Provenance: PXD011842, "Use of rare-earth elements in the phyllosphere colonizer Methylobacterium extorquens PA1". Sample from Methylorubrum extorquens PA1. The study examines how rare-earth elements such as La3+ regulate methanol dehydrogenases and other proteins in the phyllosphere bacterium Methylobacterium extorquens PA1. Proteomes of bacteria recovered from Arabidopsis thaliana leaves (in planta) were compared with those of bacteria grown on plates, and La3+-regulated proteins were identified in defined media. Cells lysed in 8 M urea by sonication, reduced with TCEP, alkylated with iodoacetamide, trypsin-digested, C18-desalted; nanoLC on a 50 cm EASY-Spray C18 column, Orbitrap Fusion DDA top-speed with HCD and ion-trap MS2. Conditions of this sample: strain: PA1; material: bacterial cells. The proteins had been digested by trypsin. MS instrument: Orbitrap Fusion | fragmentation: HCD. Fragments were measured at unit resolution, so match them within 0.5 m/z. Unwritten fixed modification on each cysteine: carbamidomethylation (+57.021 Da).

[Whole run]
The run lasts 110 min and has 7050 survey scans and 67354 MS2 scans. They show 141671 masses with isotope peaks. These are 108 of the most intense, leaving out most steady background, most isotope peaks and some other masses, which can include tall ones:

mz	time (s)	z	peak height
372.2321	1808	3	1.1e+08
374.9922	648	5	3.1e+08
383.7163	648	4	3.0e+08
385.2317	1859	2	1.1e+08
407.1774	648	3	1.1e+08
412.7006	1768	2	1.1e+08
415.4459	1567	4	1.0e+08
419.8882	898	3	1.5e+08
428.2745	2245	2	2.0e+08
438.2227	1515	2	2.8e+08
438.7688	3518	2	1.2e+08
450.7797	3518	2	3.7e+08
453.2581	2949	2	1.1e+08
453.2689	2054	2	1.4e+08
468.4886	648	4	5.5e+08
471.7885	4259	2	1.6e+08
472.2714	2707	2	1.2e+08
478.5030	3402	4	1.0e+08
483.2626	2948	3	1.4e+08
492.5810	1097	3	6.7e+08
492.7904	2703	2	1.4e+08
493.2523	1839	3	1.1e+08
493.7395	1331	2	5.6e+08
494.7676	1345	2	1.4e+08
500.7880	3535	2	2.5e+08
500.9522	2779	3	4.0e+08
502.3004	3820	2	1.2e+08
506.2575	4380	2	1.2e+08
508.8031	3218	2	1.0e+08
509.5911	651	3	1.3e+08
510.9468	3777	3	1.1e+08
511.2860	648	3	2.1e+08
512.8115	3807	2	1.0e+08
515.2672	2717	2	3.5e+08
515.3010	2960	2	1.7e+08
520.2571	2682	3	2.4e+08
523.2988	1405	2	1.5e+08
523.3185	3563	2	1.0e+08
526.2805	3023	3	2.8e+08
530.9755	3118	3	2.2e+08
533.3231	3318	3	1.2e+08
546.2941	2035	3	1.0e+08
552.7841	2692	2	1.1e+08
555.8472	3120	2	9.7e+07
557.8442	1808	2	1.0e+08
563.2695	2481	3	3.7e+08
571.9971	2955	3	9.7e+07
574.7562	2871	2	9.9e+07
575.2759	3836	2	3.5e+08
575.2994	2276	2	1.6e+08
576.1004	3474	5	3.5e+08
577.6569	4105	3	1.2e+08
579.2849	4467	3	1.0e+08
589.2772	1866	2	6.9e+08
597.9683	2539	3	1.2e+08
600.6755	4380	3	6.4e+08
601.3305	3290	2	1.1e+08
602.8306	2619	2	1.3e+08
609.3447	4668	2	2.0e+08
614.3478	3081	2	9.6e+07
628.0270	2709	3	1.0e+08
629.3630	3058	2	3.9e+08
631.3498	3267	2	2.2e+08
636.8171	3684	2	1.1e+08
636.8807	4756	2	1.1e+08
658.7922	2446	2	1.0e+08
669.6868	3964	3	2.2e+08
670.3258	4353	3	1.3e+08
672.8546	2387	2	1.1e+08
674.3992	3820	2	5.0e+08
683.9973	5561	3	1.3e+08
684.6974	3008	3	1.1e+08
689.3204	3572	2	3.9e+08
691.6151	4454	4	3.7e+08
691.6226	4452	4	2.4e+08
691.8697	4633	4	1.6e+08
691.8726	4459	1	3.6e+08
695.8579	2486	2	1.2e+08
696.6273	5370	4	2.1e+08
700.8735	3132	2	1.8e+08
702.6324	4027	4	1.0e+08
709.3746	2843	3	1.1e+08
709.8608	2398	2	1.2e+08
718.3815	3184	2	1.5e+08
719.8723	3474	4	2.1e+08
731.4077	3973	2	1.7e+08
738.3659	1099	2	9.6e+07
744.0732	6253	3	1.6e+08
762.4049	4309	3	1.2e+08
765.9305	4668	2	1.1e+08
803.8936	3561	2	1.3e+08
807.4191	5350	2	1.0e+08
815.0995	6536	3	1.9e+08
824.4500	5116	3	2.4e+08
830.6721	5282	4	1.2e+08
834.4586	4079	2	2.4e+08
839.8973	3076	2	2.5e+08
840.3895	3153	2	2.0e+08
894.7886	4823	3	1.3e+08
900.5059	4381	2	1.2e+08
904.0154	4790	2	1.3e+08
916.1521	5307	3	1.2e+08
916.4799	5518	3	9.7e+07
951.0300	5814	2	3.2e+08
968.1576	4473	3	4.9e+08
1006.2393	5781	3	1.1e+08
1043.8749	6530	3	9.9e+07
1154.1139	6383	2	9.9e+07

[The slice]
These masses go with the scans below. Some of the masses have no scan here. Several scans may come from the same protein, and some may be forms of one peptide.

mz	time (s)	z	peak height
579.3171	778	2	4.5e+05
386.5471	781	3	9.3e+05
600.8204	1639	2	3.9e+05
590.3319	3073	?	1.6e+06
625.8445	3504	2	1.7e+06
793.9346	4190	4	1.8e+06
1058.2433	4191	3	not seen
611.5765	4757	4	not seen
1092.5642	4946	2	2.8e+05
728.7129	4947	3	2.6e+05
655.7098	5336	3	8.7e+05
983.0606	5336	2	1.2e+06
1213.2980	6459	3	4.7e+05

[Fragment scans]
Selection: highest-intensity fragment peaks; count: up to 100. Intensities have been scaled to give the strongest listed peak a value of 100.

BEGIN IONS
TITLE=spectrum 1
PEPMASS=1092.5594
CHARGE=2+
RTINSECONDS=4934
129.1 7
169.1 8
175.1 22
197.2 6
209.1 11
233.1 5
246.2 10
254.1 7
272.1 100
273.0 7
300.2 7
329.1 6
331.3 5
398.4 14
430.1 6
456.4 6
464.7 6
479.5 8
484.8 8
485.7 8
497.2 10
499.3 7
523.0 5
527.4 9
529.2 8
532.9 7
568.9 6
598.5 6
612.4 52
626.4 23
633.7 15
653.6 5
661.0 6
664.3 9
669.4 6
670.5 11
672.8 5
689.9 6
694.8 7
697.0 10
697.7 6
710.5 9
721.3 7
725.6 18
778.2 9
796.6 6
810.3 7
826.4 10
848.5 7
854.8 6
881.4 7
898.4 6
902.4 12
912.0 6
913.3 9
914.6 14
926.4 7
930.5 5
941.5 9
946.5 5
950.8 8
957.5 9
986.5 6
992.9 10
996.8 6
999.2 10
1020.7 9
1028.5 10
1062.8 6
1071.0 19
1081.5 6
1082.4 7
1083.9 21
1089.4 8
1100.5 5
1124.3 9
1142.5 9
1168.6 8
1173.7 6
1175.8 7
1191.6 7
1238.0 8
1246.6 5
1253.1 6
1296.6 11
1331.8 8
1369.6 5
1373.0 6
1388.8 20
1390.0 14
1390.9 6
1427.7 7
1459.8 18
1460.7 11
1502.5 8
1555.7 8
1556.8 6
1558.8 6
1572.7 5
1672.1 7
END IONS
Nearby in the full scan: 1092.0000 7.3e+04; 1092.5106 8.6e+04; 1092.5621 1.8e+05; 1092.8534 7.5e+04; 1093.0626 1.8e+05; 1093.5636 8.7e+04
Proposed peptide: VPVCGLVAGYNLSELPAGPDR (98%)
From: NADP-dependent oxidoreductase (BK022_26070, A0A1S1NZV0, Methylorubrum extorquens)
Interpreted peaks: {"175.1": "y1", "612.4": "y6", "941.5": "y9", "1168.6": "y11", "1331.8": "y12", "1388.8": "y13", "1558.8": "y15", "1672.1": "y16", "197.2": "b2", "456.4": "b4", "626.4": "b6", "796.6": "b8", "272.1": "y2-H2O", "598.5": "a6", "725.6": "y7 or b7", "1459.8": "y14 or b14", "1083.9": "p-H2O++"}

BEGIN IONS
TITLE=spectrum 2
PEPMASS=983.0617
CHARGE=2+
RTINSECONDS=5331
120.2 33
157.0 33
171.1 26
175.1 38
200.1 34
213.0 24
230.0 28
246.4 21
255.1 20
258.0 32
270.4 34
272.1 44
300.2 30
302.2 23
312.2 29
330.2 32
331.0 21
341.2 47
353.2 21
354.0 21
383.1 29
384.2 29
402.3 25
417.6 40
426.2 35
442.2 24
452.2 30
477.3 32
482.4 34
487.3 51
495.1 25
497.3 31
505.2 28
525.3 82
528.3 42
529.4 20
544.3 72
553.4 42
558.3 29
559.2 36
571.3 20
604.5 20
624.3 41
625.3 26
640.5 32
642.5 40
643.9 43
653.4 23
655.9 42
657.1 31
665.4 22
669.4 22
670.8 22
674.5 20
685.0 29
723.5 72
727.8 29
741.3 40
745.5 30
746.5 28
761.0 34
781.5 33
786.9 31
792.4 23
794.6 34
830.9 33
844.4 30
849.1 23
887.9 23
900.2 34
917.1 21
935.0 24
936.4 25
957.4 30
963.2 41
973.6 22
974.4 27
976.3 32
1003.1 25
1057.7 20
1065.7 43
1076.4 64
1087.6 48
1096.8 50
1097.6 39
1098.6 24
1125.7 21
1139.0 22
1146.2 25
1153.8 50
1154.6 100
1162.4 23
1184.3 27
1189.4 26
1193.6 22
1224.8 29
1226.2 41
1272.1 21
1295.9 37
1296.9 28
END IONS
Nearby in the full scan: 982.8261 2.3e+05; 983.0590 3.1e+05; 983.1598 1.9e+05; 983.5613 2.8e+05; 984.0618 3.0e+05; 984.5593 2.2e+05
Proposed peptide: ETVVVAAAAGPVGSLVGQIAR (99%)
From: NADP-dependent oxidoreductase (BK022_26070, A0A1S1NZV0, Methylorubrum extorquens)
Interpreted peaks: {"175.1": "y1", "246.4": "y2", "487.3": "y4", "544.3": "y5", "1096.8": "y11", "1153.8": "y12", "1224.8": "y13", "1295.9": "y14", "330.2": "b3", "528.3": "b5", "741.3": "b8", "1065.7": "b12", "213.0": "b2-H2O", "312.2": "b3-H2O", "723.5": "b8-H2O", "794.6": "b9-H2O", "302.2": "a3", "571.3": "a6", "974.4": "p-H2O++", "1097.6": "y11 iso1", "1296.9": "y14 iso1"}

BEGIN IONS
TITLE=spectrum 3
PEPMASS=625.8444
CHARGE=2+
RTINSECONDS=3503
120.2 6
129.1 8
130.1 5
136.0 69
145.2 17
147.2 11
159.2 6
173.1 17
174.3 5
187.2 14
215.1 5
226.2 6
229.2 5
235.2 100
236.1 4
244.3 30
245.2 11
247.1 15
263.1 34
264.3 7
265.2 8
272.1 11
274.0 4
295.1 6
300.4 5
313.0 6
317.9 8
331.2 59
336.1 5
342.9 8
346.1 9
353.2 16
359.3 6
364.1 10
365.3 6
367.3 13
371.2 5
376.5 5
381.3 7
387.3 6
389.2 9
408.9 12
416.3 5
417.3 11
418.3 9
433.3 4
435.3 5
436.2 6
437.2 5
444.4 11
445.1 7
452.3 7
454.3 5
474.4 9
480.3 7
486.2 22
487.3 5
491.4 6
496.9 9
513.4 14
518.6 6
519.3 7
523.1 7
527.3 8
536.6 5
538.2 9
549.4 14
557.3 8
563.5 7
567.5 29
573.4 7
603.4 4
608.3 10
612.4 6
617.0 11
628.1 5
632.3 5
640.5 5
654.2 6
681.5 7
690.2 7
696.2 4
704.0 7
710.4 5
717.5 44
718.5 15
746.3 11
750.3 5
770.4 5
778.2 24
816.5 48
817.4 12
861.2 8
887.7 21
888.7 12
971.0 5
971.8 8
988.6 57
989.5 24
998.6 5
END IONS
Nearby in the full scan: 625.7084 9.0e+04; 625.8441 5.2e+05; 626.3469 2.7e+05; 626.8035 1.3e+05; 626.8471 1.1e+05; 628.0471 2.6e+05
Proposed peptide: VYTAVCILSPK (99%)
From: dTTP/UTP pyrophosphatase (BK022_13555, A0A1S1P5B2, Methylorubrum extorquens)
Interpreted peaks: {"147.2": "y1", "244.3": "y2", "331.2": "y3", "444.4": "y4", "557.3": "y5", "717.5": "y6", "816.5": "y7", "408.9": "y7++", "887.7": "y8", "988.6": "y9", "263.1": "b2", "364.1": "b3", "435.3": "b4", "226.2": "y2-H2O", "346.1": "b3-H2O", "417.3": "b4-H2O", "235.2": "a2", "617.0": "p-H2O++", "136.0": "immonium Y", "718.5": "y6 iso1", "817.4": "y7 iso1", "888.7": "y8 iso1"}

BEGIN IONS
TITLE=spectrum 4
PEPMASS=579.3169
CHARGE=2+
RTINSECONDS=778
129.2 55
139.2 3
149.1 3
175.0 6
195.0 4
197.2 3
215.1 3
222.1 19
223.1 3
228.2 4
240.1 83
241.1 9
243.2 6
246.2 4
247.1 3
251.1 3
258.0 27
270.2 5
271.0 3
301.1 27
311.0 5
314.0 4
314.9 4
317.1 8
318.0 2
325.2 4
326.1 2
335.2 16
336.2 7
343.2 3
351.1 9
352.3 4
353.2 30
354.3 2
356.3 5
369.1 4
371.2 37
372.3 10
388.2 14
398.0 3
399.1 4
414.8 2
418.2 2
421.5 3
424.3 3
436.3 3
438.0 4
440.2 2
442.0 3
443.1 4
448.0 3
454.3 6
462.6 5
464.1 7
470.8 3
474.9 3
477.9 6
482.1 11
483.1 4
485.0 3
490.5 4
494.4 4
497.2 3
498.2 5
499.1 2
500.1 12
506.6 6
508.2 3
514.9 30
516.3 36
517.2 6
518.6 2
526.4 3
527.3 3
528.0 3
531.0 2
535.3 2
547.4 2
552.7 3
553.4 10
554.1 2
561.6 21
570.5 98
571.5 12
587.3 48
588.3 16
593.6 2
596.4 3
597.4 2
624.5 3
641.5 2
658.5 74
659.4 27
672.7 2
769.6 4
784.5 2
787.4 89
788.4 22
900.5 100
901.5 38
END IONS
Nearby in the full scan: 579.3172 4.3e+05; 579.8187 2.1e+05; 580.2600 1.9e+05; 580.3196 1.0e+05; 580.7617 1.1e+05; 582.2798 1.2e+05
Proposed peptide: EKLEAAQAAAR (99%)
From: dTTP/UTP pyrophosphatase (BK022_13555, A0A1S1P5B2, Methylorubrum extorquens)
Interpreted peaks: {"175.0": "y1", "246.2": "y2", "317.1": "y3", "388.2": "y4", "516.3": "y5", "587.3": "y6", "658.5": "y7", "787.4": "y8", "900.5": "y9", "514.9": "y10++", "258.0": "b2", "371.2": "b3", "240.1": "b2-H2O", "353.2": "b3-H2O", "482.1": "b4-H2O", "343.2": "a3", "570.5": "p-H2O++", "372.3": "b3 iso1", "483.1": "b4-H2O iso1", "517.2": "y5 iso1", "588.3": "y6 iso1", "659.4": "y7 iso1", "788.4": "y8 iso1", "901.5": "y9 iso1"}

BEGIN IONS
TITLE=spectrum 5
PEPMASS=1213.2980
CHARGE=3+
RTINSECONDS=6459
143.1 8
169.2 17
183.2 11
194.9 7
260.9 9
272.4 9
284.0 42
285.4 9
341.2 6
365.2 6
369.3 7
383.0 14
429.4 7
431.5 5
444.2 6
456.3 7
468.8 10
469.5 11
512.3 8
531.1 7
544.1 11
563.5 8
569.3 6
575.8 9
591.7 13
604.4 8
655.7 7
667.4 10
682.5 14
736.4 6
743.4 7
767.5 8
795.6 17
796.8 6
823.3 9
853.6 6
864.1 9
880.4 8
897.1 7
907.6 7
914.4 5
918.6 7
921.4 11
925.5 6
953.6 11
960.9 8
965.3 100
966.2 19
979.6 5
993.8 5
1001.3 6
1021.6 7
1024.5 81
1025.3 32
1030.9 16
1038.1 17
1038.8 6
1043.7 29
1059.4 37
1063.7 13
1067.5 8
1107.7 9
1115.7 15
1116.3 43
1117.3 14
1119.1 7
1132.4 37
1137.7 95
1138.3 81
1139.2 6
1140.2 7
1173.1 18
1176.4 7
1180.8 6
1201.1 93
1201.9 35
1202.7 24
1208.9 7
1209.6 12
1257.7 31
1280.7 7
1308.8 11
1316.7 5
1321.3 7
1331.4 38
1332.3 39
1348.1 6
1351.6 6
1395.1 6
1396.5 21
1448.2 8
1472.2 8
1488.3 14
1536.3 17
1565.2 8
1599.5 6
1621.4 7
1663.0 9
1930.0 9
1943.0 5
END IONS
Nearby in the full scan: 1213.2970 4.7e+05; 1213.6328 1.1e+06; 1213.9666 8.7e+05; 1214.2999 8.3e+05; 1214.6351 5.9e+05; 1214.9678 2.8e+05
Proposed peptide: IDPADGPPSQFLGILGMPGMTAYTGLLEIGRPQPK (98%)
From: NADP-dependent oxidoreductase (BK022_26070, A0A1S1NZV0, Methylorubrum extorquens)
Interpreted peaks: {"469.5": "y4", "682.5": "y6", "795.6": "y7", "575.8": "y10++", "604.4": "y11++", "1308.8": "y12", "736.4": "y13++", "965.3": "y18++", "1030.9": "y19++", "1059.4": "y20++", "1115.7": "y21++", "1201.1": "y23++", "1395.1": "y26++", "1621.4": "y31++", "1137.7": "y33+++", "512.3": "b5", "569.3": "b6", "285.4": "b6++", "563.5": "b11++", "1021.6": "y19-H2O++", "369.3": "a4", "796.8": "y7 iso1"}

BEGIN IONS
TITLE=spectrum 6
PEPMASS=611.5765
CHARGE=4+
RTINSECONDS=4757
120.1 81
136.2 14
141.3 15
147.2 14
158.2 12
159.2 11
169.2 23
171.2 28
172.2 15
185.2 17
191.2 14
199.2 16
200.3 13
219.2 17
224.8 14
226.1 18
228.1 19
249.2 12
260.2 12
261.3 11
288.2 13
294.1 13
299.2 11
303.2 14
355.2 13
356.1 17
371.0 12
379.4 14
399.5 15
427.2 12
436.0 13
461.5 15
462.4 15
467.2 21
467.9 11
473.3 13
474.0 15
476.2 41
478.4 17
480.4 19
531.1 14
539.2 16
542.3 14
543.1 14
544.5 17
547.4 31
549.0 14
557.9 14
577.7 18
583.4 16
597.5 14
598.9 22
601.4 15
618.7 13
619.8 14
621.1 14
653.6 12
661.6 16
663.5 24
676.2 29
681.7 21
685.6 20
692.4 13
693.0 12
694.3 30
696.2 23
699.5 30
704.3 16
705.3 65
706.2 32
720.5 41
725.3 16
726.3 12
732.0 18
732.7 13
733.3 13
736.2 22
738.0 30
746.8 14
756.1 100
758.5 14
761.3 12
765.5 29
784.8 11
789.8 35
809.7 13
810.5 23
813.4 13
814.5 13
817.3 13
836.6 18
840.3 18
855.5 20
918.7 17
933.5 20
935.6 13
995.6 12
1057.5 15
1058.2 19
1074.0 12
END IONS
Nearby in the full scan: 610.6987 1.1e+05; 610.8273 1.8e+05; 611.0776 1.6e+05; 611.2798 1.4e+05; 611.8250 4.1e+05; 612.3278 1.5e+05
Proposed peptide: VKAREDVVEGLENAPAAFAGMLR (99%)
From: NADP-dependent oxidoreductase (BK022_26070, A0A1S1NZV0, Methylorubrum extorquens)
Interpreted peaks: {"288.2": "y2", "476.2": "y4", "547.4": "y5", "694.3": "y6", "765.5": "y7", "836.6": "y8", "933.5": "y9", "299.2": "b3", "699.5": "b6", "598.9": "b11++", "663.5": "b12++", "720.5": "b13++", "756.1": "b14++", "840.3": "b16++", "228.1": "b2 or b4++", "120.1": "immonium F"}

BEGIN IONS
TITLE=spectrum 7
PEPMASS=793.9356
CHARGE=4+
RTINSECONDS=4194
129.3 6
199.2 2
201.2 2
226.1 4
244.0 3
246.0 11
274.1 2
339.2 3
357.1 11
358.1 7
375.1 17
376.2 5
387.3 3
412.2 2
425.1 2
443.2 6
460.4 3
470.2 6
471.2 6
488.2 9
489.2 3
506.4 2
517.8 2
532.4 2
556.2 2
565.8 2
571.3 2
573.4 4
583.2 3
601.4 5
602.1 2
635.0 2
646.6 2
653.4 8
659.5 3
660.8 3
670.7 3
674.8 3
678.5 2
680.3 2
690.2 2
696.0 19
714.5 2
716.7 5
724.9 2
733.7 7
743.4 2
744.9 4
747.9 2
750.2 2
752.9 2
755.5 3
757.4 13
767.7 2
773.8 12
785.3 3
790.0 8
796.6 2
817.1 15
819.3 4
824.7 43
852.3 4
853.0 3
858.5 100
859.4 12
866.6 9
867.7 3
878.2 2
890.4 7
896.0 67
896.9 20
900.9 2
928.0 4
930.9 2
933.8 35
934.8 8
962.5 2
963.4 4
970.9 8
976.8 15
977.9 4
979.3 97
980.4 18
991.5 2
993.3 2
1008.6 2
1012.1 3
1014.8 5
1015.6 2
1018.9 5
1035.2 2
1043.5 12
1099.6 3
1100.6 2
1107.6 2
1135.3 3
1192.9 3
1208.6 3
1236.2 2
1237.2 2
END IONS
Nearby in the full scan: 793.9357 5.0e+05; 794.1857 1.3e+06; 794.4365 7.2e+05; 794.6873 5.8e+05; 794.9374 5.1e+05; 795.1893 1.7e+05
Proposed peptide: MNELLTSDALKPQVSGGPARPPLVLASASPR (99%)
From: dTTP/UTP pyrophosphatase (BK022_13555, A0A1S1P5B2, Methylorubrum extorquens)
Interpreted peaks: {"1107.6": "y11", "744.9": "y15++", "773.8": "y16++", "817.1": "y17++", "866.6": "y18++", "979.3": "y20++", "653.4": "y20+++", "1043.5": "y21++", "696.0": "y21+++", "1099.6": "y22++", "1135.3": "y23++", "757.4": "y23+++", "1236.2": "y25++", "858.5": "y26+++", "896.0": "y27+++", "933.8": "y28+++", "976.8": "y29+++", "246.0": "b2", "375.1": "b3", "488.2": "b4", "601.4": "b5", "357.1": "b3-H2O", "470.2": "b4-H2O", "583.2": "b5-H2O", "824.7": "y25+++ or b24+++", "376.2": "b3 iso1", "489.2": "b4 iso1"}

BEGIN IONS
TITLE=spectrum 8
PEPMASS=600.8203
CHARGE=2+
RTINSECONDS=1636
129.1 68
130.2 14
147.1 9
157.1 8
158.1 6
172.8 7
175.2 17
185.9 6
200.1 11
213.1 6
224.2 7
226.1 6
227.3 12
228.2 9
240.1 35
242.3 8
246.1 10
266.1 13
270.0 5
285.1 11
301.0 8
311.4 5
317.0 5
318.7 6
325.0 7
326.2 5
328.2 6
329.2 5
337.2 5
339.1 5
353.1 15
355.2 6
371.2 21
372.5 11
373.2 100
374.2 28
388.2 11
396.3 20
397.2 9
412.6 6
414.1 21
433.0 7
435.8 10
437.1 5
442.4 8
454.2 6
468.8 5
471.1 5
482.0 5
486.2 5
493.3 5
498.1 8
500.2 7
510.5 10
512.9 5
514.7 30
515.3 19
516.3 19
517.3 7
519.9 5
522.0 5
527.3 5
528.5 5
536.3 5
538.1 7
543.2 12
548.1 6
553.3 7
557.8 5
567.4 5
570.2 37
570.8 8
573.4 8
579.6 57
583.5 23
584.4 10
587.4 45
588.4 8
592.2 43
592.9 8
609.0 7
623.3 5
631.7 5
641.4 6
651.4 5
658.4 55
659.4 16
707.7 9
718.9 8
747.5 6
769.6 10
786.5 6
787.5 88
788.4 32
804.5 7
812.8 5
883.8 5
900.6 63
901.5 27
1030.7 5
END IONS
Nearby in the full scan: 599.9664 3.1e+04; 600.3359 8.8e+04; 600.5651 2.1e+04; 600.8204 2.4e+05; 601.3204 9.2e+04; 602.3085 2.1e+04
Relative to scan 4, this peptide measures about 43.01 Da heavier. Shared peaks include scan 4's y2, y4, y5, y6, y7, y8, y9 and y10++.
Proposed peptide: (+43.01)-EKLEAAQAAAR (80%); EK(+43.01)LEAAQAAAR (5%)
From: dTTP/UTP pyrophosphatase (BK022_13555, A0A1S1P5B2, Methylorubrum extorquens)
Interpreted peaks (first sequence): {"175.2": "y1", "246.1": "y2", "388.2": "y4", "516.3": "y5", "587.4": "y6", "658.4": "y7", "787.5": "y8", "900.6": "y9", "514.7": "y10++", "543.2": "b4", "371.2": "y4-NH3", "641.4": "y7-NH3", "396.3": "b3-H2O", "515.3": "a4", "592.2": "p-H2O++", "517.3": "y5 iso1", "588.4": "y6 iso1", "659.4": "y7 iso1", "788.4": "y8 iso1", "901.5": "y9 iso1"}

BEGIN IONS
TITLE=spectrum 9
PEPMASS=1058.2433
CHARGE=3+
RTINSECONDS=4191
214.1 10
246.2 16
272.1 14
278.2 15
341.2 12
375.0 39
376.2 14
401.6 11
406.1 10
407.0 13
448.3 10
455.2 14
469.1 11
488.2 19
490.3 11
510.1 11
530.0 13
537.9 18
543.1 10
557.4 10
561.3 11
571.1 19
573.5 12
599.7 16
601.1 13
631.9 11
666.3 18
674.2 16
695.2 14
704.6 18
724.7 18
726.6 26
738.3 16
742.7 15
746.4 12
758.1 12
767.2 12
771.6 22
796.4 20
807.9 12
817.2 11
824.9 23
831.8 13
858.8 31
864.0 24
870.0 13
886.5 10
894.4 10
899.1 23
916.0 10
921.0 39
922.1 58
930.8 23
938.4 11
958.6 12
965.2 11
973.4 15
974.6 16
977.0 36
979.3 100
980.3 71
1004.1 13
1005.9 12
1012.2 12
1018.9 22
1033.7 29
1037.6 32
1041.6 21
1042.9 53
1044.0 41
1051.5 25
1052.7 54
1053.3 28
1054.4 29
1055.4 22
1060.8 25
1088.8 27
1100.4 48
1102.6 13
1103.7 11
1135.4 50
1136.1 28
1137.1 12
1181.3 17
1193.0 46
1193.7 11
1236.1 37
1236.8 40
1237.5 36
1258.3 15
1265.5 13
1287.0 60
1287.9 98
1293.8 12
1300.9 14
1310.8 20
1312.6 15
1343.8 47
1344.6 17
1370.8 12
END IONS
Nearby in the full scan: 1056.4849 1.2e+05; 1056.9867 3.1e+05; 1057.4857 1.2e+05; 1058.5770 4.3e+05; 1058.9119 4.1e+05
The same neutral mass as scan 7, in a different charge state and at about the same time. The peaks in common include scan 7's b2, b3, b4, y17++, y20++, y23++ and y25++.
Proposed peptide: MNELLTSDALKPQVSGGPARPPLVLASASPR (99%)
From: dTTP/UTP pyrophosphatase (BK022_13555, A0A1S1P5B2, Methylorubrum extorquens)
Interpreted peaks: {"272.1": "y2", "817.2": "y17++", "930.8": "y19++", "979.3": "y20++", "1042.9": "y21++", "1135.4": "y23++", "1193.0": "y24++", "1236.1": "y25++", "1287.0": "y26++", "1343.8": "y27++", "246.2": "b2", "375.0": "b3", "488.2": "b4", "1033.7": "b20++", "341.2": "y3-H2O", "376.2": "b3 iso1"}

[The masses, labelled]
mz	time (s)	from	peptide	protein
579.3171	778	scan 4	EKLEAAQAAAR	dTTP/UTP pyrophosphatase (A0A1S1P5B2)
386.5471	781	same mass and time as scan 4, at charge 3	EKLEAAQAAAR	dTTP/UTP pyrophosphatase (A0A1S1P5B2)
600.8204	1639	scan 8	(+43.01)-EKLEAAQAAAR (site uncertain)	dTTP/UTP pyrophosphatase (A0A1S1P5B2)
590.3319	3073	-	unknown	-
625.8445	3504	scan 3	VYTAVCILSPK	dTTP/UTP pyrophosphatase (A0A1S1P5B2)
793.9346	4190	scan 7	MNELLTSDALKPQVSGGPARPPLVLASASPR	dTTP/UTP pyrophosphatase (A0A1S1P5B2)
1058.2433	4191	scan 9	MNELLTSDALKPQVSGGPARPPLVLASASPR	dTTP/UTP pyrophosphatase (A0A1S1P5B2)
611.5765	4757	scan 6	VKAREDVVEGLENAPAAFAGMLR	NADP-dependent oxidoreductase (A0A1S1NZV0)
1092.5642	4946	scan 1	VPVCGLVAGYNLSELPAGPDR	NADP-dependent oxidoreductase (A0A1S1NZV0)
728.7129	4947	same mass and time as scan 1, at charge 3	VPVCGLVAGYNLSELPAGPDR	NADP-dependent oxidoreductase (A0A1S1NZV0)
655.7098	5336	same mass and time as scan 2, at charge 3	ETVVVAAAAGPVGSLVGQIAR	NADP-dependent oxidoreductase (A0A1S1NZV0)
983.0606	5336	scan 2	ETVVVAAAAGPVGSLVGQIAR	NADP-dependent oxidoreductase (A0A1S1NZV0)
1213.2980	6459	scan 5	IDPADGPPSQFLGILGMPGMTAYTGLLEIGRPQPK	NADP-dependent oxidoreductase (A0A1S1NZV0)

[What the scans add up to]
- Scans 1, 2, 5 and 6: 4 peptides of NADP-dependent oxidoreductase (BK022_26070, A0A1S1NZV0, Methylorubrum extorquens). These scans cover residues 113-168, 241-261 and 304-326 of its 338 residues.
- Scans 3, 4, 7, 8 and 9: 3 peptides of dTTP/UTP pyrophosphatase (BK022_13555, A0A1S1P5B2, Methylorubrum extorquens). These scans cover residues 1-31, 71-81 and 128-138 of its 223 residues.